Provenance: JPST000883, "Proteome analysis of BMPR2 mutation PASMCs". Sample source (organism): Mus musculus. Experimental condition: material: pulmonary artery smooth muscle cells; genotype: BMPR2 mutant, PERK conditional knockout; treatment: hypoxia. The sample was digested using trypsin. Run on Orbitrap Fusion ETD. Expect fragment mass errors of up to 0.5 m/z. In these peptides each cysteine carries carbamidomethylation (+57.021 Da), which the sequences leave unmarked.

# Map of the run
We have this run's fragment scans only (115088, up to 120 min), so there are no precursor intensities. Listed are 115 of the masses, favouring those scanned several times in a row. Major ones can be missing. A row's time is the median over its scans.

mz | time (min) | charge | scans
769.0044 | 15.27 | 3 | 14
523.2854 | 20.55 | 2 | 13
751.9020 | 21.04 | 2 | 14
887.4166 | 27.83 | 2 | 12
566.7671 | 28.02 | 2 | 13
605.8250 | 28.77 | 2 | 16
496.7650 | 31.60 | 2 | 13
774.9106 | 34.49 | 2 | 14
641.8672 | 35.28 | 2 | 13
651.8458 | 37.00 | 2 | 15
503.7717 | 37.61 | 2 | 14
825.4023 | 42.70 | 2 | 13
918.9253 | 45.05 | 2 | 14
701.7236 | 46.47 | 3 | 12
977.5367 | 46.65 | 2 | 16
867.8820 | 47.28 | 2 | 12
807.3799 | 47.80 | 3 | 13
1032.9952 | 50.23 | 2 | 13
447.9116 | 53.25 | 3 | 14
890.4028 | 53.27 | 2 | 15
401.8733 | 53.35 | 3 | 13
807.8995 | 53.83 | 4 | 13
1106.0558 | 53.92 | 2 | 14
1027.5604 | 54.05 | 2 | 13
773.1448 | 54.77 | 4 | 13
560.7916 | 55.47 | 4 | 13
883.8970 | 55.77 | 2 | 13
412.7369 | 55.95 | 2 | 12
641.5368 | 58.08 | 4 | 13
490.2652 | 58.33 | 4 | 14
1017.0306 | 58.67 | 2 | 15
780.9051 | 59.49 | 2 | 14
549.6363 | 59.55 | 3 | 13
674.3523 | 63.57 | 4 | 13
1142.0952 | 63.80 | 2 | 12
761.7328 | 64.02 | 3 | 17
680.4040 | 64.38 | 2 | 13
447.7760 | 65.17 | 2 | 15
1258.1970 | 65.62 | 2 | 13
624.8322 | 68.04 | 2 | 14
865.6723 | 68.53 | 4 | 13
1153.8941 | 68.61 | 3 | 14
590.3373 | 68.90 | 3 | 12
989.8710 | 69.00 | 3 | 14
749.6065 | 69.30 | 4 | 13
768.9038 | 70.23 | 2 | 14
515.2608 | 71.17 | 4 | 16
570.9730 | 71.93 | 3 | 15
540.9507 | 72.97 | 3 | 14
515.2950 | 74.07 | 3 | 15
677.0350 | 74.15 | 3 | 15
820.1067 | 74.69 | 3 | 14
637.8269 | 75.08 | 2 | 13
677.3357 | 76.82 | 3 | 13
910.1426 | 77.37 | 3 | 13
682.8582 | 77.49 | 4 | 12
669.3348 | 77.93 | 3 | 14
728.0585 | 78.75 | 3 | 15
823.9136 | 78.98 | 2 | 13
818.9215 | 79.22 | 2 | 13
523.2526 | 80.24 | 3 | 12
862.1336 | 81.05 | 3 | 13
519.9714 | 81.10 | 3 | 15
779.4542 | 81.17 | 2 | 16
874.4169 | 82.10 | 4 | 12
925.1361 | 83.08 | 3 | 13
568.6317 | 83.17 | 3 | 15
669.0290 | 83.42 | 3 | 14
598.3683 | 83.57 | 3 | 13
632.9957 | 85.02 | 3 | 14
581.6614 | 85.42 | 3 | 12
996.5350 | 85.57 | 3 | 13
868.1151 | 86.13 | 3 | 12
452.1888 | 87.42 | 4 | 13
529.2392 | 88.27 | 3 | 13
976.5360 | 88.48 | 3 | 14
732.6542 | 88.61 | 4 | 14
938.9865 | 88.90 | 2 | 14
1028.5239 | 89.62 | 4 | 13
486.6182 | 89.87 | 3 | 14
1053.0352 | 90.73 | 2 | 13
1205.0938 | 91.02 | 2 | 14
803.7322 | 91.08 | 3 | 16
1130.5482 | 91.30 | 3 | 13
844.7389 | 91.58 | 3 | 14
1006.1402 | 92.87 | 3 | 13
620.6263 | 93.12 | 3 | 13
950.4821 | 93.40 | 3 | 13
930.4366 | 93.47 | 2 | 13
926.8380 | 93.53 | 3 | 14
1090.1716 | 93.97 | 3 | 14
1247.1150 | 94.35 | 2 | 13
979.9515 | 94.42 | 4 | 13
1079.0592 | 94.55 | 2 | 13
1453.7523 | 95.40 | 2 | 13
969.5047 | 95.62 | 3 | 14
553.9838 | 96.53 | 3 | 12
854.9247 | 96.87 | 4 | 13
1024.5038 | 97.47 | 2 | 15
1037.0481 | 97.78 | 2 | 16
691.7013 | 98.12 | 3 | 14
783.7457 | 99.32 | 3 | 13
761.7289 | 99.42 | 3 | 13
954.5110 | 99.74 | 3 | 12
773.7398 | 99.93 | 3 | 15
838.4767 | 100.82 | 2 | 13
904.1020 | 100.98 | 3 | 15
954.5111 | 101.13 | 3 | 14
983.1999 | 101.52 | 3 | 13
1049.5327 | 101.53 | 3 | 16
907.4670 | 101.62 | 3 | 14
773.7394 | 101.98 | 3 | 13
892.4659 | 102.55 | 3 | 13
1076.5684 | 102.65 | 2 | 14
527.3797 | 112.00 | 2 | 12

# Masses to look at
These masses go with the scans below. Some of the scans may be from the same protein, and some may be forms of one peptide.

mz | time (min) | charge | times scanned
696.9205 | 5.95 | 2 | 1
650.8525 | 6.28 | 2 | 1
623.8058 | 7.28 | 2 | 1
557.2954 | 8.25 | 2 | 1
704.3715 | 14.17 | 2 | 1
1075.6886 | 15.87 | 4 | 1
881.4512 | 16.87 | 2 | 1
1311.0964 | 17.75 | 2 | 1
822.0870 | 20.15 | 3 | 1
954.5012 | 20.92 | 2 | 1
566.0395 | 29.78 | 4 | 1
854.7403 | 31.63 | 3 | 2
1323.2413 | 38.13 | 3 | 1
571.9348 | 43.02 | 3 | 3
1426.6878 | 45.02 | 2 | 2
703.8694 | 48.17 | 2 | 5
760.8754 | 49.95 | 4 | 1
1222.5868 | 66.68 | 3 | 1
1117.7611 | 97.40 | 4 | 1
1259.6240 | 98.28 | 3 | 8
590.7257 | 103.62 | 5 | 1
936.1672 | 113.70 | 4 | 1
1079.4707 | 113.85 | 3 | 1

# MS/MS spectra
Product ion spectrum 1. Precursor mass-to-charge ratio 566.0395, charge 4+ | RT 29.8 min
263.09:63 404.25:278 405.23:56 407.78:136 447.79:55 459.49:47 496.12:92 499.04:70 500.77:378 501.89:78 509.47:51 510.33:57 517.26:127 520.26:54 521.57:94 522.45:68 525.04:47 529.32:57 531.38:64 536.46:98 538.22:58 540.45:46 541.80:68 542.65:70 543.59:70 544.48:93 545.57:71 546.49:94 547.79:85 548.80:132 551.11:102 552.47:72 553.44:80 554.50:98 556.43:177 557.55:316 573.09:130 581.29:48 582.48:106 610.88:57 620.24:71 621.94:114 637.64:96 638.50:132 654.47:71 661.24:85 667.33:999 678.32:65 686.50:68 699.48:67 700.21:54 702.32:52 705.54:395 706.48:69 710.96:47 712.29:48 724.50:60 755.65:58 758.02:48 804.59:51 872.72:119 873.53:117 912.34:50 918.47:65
Best hit: FDSGLNKKEVTVECHIAGTR, secure, 99%
Peak labels:
mz,ion
263.09,b2
404.25,y4
405.23,y4+i
407.78,y7²⁺
500.77,y13³⁺
517.26,y5
520.26,b5
582.48,b15³⁺
621.94,y11²⁺
654.47,y6
667.33,y18³⁺
686.50,y12²⁺
705.54,y19³⁺
724.50,b13²⁺

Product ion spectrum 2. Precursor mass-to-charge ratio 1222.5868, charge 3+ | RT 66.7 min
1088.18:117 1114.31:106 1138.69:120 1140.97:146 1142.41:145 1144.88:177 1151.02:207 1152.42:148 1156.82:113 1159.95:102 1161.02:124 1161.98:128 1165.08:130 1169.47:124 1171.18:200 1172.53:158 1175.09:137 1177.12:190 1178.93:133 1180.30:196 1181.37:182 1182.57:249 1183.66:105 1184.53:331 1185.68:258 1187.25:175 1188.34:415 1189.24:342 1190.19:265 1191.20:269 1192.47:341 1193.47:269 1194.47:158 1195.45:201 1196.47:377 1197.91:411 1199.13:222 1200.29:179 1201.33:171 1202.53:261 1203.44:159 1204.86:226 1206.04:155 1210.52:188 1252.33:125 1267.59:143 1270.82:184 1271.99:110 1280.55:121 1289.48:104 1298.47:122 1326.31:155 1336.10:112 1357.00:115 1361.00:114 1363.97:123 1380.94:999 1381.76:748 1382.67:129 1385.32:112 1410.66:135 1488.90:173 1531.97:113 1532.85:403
Best hit: EEEDVSSEPEASPSADTTILFVKGEDFPANNIVK via the M+1 peak, uncertain, 60%
Peak labels:
mz,ion
1184.53,b11-H2O
1185.68,b11-H2O+i
1188.34,y22²⁺
1202.53,b11
1289.48,b12
1380.94,y26²⁺
1488.90,y28²⁺

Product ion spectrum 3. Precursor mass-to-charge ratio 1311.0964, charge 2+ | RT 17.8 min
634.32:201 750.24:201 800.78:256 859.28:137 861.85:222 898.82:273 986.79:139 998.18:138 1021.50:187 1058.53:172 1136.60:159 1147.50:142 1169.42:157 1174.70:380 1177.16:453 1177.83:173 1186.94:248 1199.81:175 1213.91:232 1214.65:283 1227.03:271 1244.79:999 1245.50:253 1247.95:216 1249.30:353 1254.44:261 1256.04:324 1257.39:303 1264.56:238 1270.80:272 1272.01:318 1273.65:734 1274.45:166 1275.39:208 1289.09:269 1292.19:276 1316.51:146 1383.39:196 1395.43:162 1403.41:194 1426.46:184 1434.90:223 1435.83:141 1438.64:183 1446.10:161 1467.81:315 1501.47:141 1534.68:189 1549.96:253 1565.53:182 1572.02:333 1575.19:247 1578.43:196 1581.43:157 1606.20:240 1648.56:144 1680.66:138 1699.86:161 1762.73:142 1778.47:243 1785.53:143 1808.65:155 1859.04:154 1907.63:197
Best hit: LHPESKDDKHGSYENAVHSGALDD, probable, 90%
Peak labels:
mz,ion
1177.16,y22-H2O²⁺
1244.79,b11 or b23²⁺
1572.02,y15
1699.86,y16
1808.65,b16

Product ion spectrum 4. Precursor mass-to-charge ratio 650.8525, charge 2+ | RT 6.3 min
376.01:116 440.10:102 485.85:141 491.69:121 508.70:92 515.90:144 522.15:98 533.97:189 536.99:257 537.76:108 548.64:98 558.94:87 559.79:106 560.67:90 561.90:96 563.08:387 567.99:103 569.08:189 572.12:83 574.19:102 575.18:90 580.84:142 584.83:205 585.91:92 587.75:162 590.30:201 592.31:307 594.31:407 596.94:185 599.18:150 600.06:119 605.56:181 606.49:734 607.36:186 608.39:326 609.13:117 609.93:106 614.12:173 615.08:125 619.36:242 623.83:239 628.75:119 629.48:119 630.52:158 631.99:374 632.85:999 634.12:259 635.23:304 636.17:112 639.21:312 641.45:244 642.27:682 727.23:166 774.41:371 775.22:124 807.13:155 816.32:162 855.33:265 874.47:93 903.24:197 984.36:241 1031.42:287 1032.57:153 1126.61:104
Best hit: LRKEAEQEAAR, secure, 99%
Peak labels:
mz,ion
574.19,y5
594.31,y10²⁺
727.23,b6
774.41,y7
775.22,y7+i
855.33,b7
903.24,y8
984.36,b8
1031.42,y9
1032.57,y9+i

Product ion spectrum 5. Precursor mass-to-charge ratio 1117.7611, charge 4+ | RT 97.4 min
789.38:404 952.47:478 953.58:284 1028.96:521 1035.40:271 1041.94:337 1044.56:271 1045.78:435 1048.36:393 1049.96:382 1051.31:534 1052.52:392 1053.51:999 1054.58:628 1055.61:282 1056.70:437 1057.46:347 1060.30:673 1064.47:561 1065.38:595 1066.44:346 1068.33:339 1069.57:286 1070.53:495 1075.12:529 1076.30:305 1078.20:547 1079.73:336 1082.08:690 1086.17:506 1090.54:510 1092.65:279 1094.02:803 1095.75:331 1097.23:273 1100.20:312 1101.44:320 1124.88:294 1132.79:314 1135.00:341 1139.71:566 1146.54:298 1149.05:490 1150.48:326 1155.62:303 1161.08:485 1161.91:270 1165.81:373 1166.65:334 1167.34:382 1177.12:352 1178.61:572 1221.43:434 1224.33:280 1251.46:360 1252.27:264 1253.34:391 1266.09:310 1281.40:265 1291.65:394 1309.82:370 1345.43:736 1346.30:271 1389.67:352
Best hit: GLFDEEMNEILTDPSDDTKGFFDPNTEENLTYLQLMER via the M+1 peak, favoured, 80%
Peak labels:
mz,ion
789.38,y6
952.47,y7
953.58,y7+i
1053.51,y8
1054.58,y8+i
1065.38,b9
1066.44,b9+i
1097.23,y28³⁺
1166.65,y9
1251.46,b22²⁺
1291.65,b11

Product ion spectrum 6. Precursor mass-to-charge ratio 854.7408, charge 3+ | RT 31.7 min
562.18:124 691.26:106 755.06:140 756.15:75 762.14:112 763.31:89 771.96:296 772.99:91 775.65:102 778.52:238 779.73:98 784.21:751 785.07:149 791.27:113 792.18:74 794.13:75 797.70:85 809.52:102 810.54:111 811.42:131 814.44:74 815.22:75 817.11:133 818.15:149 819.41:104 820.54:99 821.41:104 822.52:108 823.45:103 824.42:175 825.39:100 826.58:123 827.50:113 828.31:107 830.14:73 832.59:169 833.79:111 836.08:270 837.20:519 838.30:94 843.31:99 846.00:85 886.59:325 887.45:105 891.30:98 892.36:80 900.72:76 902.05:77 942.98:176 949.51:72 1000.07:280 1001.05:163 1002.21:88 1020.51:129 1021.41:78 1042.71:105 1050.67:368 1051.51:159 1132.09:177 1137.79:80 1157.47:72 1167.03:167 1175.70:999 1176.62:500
Best hit: LVSYTNLTQGAKEHEEAESGEGGR, secure, 99%
Peak labels:
mz,ion
562.18,y6
691.26,y7
762.14,y8
771.96,y15²⁺ or b14²⁺
784.21,y22³⁺
791.27,b7
792.18,b7+i
836.08,y16²⁺
886.59,y17²⁺
891.30,y9
942.98,y18²⁺
1000.07,y19²⁺
1020.51,b9 or y10
1050.67,y20²⁺
1132.09,y21²⁺
1137.79,b21²⁺
1157.47,y11
1175.70,y22²⁺

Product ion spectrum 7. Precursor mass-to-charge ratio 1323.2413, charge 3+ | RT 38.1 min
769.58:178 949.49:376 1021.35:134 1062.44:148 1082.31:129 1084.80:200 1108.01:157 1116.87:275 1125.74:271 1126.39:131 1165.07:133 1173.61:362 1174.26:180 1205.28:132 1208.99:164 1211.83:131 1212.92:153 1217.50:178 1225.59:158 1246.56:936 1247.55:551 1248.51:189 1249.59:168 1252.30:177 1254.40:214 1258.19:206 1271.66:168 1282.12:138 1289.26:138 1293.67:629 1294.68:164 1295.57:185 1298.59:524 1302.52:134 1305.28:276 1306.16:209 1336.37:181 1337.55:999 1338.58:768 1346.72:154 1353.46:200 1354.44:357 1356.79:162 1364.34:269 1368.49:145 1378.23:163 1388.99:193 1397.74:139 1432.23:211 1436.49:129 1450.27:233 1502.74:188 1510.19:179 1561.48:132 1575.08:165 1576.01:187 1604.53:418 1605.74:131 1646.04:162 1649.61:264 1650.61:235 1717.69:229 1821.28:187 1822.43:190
Best hit: SQNTNMSDSGCRDPVGDSQNVLENDPSINSQTQDTR via the M+1 peak, favoured, 65% / SQN(+0.98)TNMSDSGCRDPVGDSQNVLENDPSINSQTQDTR, outside chance, 5% / SQNTN(+0.98)MSDSGCRDPVGDSQNVLENDPSINSQTQDTR, outside chance, 5%
Peak labels for the leading candidate:
mz,ion
949.49,y8
1062.44,y9
1125.74,b21²⁺
1208.99,y22²⁺
1246.56,y11
1247.55,y11+i
1436.49,b13-NH3
1604.53,y14
1646.04,y30²⁺
1649.61,b15
1650.61,b15+i
1717.69,y15

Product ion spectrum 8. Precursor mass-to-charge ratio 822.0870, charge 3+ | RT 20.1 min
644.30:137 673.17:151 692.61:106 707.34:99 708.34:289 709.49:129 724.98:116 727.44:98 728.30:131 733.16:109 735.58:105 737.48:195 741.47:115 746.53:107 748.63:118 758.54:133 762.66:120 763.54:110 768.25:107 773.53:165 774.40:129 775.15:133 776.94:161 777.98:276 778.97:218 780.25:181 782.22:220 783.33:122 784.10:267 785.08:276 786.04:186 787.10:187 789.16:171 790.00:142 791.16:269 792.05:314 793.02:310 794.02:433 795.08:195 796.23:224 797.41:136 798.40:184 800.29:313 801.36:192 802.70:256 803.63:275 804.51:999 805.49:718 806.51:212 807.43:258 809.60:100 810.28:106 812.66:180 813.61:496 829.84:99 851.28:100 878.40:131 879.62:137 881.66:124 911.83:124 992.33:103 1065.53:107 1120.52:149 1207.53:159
Best hit: LEEEHRAALAHSEIATTQAASTK, secure, 99%
Peak labels:
mz,ion
673.17,y13²⁺ or b12²⁺
708.34,y14²⁺
737.48,b13²⁺
794.02,b14²⁺
800.29,y16²⁺
807.43,y8
878.40,y9
1065.53,b20²⁺
1120.52,y11 or b10
1207.53,y12

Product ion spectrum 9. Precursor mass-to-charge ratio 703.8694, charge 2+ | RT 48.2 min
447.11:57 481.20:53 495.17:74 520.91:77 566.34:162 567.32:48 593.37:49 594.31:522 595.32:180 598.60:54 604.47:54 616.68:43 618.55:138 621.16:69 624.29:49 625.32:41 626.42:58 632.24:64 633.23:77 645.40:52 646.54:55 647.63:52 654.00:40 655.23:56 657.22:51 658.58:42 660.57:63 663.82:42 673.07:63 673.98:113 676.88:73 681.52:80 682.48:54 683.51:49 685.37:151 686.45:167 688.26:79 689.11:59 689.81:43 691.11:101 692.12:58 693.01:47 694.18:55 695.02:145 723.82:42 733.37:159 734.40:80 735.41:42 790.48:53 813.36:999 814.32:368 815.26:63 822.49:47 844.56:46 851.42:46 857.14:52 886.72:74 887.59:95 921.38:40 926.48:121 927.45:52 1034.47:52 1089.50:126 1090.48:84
Best hit: FAVYLPPQAESGK, probable, 90%
Peak labels:
mz,ion
481.20,b4
566.34,a5
594.31,b5
595.32,b5+i
695.02,precursor-H2O²⁺
813.36,y8
814.32,y8+i
926.48,y9
927.45,y9+i
1089.50,y10
1090.48,y10+i

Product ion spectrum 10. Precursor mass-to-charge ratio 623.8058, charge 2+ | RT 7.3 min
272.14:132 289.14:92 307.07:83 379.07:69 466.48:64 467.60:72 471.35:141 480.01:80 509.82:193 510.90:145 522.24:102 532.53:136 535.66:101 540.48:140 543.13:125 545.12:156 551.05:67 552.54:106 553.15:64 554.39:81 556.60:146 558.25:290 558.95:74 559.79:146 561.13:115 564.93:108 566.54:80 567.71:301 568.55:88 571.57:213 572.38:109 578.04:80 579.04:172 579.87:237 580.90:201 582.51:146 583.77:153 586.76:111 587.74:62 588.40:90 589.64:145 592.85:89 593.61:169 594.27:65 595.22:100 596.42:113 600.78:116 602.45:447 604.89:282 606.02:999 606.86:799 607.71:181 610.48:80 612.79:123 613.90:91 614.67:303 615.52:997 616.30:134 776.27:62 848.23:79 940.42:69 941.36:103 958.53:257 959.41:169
Best hit: CKHTNSVICK, probable, 85%
Peak labels:
mz,ion
272.14,b2-NH3
289.14,b2
307.07,y2
480.01,y8²⁺
606.02,y5
614.67,precursor-H2O²⁺
958.53,y8
959.41,y8+i

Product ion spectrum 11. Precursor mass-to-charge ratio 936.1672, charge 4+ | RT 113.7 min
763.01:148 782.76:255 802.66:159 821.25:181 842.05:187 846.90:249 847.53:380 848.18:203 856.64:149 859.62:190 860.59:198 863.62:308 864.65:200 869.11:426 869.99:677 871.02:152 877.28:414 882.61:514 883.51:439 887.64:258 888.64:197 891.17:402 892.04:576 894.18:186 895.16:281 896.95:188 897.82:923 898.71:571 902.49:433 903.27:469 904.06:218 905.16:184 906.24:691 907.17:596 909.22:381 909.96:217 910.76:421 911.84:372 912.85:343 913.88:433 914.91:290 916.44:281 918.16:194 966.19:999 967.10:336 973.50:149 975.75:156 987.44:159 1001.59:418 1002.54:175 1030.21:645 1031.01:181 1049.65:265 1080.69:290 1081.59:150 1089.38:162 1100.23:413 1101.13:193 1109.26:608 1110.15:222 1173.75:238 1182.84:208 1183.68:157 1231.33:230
Best hit: GCNIKGEDDSWDFGTGAGFYVNATEDPWKANYR via the M+1 peak, probable, 90%
Peak labels:
mz,ion
763.01,b13²⁺
842.05,b15²⁺
906.24,b17²⁺
916.44,y7-H2O
966.19,y16²⁺
1001.59,y17²⁺
1030.21,y18²⁺
1049.65,y8
1080.69,y19²⁺ or b20-H2O²⁺
1089.38,b20²⁺
1109.26,y20²⁺
1182.84,y21²⁺

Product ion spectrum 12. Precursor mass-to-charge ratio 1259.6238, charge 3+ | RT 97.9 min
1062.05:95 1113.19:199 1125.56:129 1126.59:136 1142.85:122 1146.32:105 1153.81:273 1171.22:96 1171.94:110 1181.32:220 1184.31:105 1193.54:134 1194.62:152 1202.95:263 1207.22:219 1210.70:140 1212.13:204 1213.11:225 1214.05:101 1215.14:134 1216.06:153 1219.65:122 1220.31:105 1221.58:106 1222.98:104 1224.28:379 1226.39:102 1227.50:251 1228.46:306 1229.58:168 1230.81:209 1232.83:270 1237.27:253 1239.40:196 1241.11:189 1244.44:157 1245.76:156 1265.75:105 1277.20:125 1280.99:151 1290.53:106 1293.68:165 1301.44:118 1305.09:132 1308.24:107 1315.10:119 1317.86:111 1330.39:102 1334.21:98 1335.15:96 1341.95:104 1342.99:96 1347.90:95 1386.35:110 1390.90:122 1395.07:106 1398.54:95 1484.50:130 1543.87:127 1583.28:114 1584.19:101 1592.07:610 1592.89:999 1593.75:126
Best hit: FAVYLPPQAESGKCPALYWLSGLTCTEQNFISK via the M+1 peak, uncertain, 50%
Peak labels:
mz,ion
1126.59,y9
1194.62,y20²⁺
1227.50,y10
1592.07,y28²⁺

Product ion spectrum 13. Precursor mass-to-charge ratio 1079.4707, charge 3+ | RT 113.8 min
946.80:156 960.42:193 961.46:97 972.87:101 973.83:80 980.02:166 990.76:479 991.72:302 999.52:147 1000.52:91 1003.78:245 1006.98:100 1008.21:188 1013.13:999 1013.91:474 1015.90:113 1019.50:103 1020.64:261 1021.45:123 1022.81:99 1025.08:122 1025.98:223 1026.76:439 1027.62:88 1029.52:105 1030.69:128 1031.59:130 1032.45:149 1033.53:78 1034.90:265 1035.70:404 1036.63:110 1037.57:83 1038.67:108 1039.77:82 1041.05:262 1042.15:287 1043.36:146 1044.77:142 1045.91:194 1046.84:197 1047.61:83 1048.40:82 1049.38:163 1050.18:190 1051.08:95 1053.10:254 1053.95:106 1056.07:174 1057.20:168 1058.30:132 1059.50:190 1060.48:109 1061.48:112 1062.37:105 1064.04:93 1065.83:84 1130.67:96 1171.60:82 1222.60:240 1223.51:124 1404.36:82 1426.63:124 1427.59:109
Best hit: GCNIKGEDDSWDFGTGAGFYVNATEDPWK, uncertain, 60%
Peak labels:
mz,ion
960.42,y8
961.46,y8+i
1059.50,y9
1060.48,y9+i
1222.60,y10
1223.51,y10+i
1404.36,b26²⁺
1426.63,y12
1427.59,y12+i

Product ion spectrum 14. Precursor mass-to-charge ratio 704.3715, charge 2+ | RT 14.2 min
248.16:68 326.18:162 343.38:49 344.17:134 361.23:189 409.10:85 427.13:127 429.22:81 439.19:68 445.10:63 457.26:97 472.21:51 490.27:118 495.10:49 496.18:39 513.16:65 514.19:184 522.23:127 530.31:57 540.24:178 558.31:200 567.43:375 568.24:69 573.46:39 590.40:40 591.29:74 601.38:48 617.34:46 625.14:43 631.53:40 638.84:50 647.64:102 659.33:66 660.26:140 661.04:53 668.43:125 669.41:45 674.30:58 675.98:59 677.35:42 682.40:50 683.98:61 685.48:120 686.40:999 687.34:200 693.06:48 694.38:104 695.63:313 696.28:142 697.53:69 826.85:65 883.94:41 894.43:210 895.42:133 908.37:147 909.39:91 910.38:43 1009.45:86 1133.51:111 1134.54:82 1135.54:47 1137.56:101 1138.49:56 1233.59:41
Best hit: NRKDAEATYLAR, secure, 99%
Peak labels:
mz,ion
514.19,b4
522.23,y4
567.43,b5-H2O
647.64,y11²⁺
677.35,y6-NH3
694.38,y6
695.63,precursor-H2O²⁺
696.28,b6-H2O
894.43,y8
895.42,y8+i
1009.45,y9
1137.56,y10
1138.49,y10+i
1233.59,b11

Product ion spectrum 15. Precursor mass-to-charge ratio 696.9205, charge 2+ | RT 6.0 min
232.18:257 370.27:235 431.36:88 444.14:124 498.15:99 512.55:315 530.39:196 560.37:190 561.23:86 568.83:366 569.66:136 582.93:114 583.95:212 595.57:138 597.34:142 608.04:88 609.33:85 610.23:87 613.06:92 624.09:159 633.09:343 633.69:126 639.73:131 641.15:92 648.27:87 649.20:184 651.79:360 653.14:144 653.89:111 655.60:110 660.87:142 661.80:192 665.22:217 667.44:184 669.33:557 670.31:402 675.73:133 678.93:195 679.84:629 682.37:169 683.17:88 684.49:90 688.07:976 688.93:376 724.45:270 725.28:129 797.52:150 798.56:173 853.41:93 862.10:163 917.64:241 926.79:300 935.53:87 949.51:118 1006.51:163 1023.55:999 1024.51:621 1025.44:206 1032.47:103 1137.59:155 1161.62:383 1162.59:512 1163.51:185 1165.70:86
Best hit: KKLPEKPKPN(+0.98)GR, secure, 99%
Peak labels:
mz,ion
232.18,y2
370.27,b3
444.14,y4
512.55,y9²⁺
568.83,y10²⁺
633.09,y11²⁺
669.33,y6
688.07,precursor-H2O²⁺
724.45,b6
725.28,b6+i
797.52,y7
949.51,b8
1006.51,y9-NH3
1023.55,y9
1024.51,y9+i
1161.62,b10

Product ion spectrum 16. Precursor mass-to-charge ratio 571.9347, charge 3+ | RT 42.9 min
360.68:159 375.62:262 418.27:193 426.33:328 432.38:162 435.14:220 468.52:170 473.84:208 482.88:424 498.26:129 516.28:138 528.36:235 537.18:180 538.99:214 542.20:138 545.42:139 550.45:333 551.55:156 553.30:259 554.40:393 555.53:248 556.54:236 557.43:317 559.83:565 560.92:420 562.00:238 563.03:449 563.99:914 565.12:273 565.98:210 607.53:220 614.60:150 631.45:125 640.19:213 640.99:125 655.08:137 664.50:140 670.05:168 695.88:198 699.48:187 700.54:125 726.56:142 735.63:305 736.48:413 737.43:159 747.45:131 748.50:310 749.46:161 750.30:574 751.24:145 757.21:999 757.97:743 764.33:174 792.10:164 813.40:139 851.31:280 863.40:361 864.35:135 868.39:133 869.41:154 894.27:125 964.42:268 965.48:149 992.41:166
Best hit: VTERYDVTWEEMR, secure, 99%
Peak labels:
mz,ion
375.62,y5²⁺
426.33,y6²⁺
432.38,b7²⁺
435.14,y3
482.88,b8²⁺
640.19,b10²⁺
750.30,y5
751.24,y5+i
757.21,y11²⁺
764.33,b6
851.31,y6
863.40,b7
864.35,b7+i
964.42,b8
965.48,b8+i

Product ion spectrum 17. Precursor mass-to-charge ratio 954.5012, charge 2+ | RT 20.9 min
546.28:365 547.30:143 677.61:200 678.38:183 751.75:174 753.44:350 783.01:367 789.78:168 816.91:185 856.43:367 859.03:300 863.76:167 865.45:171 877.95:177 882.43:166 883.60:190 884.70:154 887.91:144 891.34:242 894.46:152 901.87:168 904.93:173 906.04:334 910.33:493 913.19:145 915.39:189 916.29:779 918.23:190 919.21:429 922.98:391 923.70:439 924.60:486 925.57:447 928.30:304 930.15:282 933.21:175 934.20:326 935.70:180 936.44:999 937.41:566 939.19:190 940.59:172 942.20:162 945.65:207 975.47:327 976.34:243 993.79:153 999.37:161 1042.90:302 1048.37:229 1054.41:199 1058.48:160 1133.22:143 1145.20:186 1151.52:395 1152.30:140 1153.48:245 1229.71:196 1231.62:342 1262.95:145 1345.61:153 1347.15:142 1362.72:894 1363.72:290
Best hit: RLEEQAALHKADIEER, uncertain, 60%
Peak labels:
mz,ion
546.28,y4
547.30,y4+i
894.46,b8-NH3
945.65,precursor-H2O²⁺
1048.37,b9
1229.71,b11-H2O
1345.61,b12-NH3
1362.72,b12
1363.72,b12+i

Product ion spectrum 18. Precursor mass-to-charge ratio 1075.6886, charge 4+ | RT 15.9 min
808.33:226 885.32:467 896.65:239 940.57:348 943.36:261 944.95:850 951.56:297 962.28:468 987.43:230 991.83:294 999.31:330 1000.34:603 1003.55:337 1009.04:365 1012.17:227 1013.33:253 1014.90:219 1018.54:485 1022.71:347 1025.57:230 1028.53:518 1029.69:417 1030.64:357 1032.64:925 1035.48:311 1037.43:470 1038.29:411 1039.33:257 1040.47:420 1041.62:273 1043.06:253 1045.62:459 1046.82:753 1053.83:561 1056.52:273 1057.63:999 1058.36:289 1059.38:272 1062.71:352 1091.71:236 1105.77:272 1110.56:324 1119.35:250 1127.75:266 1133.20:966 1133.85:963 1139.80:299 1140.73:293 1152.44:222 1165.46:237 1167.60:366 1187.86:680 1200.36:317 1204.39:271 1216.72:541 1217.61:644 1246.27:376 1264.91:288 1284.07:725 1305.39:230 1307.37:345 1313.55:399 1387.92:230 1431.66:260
Best hit: unknown

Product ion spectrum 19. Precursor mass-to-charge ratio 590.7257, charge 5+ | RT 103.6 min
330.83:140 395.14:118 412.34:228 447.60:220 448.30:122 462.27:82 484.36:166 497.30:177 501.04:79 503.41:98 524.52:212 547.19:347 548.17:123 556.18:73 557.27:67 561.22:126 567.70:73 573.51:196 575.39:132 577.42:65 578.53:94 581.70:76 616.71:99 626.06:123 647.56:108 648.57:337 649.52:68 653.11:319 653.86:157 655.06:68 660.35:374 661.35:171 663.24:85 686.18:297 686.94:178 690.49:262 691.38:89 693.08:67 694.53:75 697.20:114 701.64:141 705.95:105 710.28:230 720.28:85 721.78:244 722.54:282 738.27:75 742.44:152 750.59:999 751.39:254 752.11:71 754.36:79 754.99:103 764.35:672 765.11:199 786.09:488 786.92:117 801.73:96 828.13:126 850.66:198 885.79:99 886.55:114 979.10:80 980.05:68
Best hit: GHAAPILYAVWAEAGFLPEAELLNLRK, probable, 90%
Peak labels:
mz,ion
330.83,b7²⁺
412.34,b8²⁺
497.30,b10²⁺
547.19,b6
548.17,b6+i
626.06,b12²⁺
648.57,y11²⁺
653.11,y17³⁺
660.35,b7
661.35,b7+i
690.49,b13²⁺
750.59,y13²⁺
754.36,b15²⁺
764.35,y20³⁺
786.09,y14²⁺
828.13,b16²⁺
850.66,y15²⁺
979.10,y17²⁺

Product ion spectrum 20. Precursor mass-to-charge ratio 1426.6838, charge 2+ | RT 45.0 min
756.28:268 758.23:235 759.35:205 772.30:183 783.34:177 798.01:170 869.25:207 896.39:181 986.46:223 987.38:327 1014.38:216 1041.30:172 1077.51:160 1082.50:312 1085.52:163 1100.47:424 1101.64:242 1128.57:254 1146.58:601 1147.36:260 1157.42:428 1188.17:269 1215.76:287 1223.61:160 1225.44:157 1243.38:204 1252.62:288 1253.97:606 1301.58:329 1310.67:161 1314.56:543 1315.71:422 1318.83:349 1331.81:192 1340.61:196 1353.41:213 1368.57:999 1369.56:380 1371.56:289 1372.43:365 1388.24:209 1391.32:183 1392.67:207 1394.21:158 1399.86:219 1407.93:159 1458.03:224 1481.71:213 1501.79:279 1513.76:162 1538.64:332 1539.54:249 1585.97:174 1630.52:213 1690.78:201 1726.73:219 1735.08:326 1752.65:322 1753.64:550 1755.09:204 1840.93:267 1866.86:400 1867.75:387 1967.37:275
Best hit: KKPSEGEEEAASAGGPQVNPMPVTDEVV, probable, 90%
Peak labels:
mz,ion
756.28,b7
758.23,y7
986.46,y9
1014.38,b9
1082.50,y10-H2O
1085.52,b10
1100.47,y10
1101.64,y10+i
1128.57,a11
1225.44,b12-H2O
1243.38,b12
1253.97,b25²⁺
1314.56,b13
1315.71,b13+i
1318.83,b26²⁺
1371.56,b14
1481.71,y14
1538.64,y15
1539.54,y15+i
1752.65,b18
1866.86,b19
1867.75,b19+i

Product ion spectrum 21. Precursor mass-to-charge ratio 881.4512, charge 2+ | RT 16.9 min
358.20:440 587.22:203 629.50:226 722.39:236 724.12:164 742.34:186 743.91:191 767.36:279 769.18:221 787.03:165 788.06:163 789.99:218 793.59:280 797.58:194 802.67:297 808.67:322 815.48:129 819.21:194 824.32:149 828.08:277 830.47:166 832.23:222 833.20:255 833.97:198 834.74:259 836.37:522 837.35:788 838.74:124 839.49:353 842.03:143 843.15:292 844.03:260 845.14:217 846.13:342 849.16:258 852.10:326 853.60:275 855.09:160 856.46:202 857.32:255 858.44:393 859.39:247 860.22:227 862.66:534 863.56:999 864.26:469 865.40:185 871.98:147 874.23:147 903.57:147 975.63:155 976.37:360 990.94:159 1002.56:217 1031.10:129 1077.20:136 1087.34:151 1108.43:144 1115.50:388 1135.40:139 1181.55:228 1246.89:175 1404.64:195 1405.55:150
Best hit: STGADSKIQSTVTQPGGK, probable, 90%
Peak labels:
mz,ion
358.20,y4
587.22,y6
742.34,b8-H2O
808.67,b17²⁺
856.46,y9-H2O
975.63,b10
1002.56,y10
1115.50,y11
1404.64,b14
1405.55,b14+i

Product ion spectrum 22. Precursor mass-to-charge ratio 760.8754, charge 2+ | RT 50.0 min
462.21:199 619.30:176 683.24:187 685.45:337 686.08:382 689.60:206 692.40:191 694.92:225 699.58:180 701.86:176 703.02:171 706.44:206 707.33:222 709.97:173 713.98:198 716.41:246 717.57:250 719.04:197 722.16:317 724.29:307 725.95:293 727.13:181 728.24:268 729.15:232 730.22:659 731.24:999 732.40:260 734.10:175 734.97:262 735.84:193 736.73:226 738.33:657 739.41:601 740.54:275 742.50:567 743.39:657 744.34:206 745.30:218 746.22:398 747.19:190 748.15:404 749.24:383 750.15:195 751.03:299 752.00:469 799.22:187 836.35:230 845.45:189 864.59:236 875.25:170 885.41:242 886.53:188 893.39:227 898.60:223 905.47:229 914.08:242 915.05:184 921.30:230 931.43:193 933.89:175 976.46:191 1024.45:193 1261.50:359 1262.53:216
Best hit: (-17.03)-QNQEYKQLMDIK, probable, 90%
Peak labels:
mz,ion
619.30,y5
752.00,precursor-H2O²⁺
885.41,b7-NH3
1261.50,b10
1262.53,b10+i

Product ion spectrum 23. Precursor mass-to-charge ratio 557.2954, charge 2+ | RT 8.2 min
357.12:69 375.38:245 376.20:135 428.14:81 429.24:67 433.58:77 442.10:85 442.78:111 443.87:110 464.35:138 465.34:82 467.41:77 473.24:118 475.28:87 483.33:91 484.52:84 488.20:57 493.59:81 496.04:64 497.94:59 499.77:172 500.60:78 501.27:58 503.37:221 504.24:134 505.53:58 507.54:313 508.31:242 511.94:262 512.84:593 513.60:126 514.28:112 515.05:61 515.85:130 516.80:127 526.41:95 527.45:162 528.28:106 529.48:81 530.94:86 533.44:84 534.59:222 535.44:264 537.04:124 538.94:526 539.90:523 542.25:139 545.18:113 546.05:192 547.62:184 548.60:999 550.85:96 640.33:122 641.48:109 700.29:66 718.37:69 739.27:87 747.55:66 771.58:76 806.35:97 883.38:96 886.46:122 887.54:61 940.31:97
Best hit: VMDQHKLSR, probable, 95%
Peak labels:
mz,ion
357.12,y3-H2O
375.38,y3
503.37,y4
548.60,precursor-H2O²⁺
640.33,y5
739.27,b6
883.38,y7

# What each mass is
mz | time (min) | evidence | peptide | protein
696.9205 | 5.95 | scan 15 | KKLPEKPKPN(+0.98)GR | Mtdh
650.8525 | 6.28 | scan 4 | LRKEAEQEAAR | Plec
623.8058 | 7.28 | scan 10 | CKHTNSVICK | Spry4
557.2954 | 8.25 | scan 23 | VMDQHKLSR | Ezr
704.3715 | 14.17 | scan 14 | NRKDAEATYLAR | Krt19 (or a close relative)
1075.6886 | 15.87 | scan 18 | not assigned | -
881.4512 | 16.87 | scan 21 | STGADSKIQSTVTQPGGK | Nomo1
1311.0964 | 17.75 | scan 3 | LHPESKDDKHGSYENAVHSGALDD | Tcp1
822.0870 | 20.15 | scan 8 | LEEEHRAALAHSEIATTQAASTK | Plec
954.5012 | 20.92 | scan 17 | RLEEQAALHKADIEER (uncertain) | Plec, if the peptide is right
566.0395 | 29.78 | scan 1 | FDSGLNKKEVTVECHIAGTR | Atp1b3
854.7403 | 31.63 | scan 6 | LVSYTNLTQGAKEHEEAESGEGGR | Slc12a4
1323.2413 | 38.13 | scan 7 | SQNTNMSDSGCRDPVGDSQNVLENDPSINSQTQDTR via the M+1 peak (uncertain) | Tor1aip2, if the peptide is right
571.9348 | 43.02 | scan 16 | VTERYDVTWEEMR | Emc2
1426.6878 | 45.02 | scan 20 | KKPSEGEEEAASAGGPQVNPMPVTDEVV | Cyba
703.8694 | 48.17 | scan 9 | FAVYLPPQAESGK | Esd
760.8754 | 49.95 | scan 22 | (-17.03)-QNQEYKQLMDIK | Krt19 (or a close relative)
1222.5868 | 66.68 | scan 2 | EEEDVSSEPEASPSADTTILFVKGEDFPANNIVK via the M+1 peak (uncertain) | Ssr1, if the peptide is right
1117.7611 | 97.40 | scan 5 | GLFDEEMNEILTDPSDDTKGFFDPNTEENLTYLQLMER via the M+1 peak (uncertain) | Plec, if the peptide is right
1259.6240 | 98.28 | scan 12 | FAVYLPPQAESGKCPALYWLSGLTCTEQNFISK via the M+1 peak (only a guess) | Esd, if the peptide is right
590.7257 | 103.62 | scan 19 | GHAAPILYAVWAEAGFLPEAELLNLRK | Tkt
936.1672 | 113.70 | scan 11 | GCNIKGEDDSWDFGTGAGFYVNATEDPWKANYR via the M+1 peak | Esd
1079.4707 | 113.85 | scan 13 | GCNIKGEDDSWDFGTGAGFYVNATEDPWK (uncertain) | Esd, if the peptide is right

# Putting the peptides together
- Scans 4 and 8: 2 peptides of Plectin (Plec, Q9QXS1). These scans cover residues 2283-2293 and 2746-2768 of its 4691 residues. Scans 5 and 17 may belong here too.
- Scans 9 and 11: 2 peptides of S-formylglutathione hydrolase (Esd, Q9R0P3). These scans cover residues 32-44 and 87-119 of its 282 residues. Scans 12 and 13 may belong here too.
- Scans 14 and 22: 2 peptides of Keratin, type I cytoskeletal 19 (Krt19, P19001). These scans cover residues 266-277 and 362-373 of its 403 residues.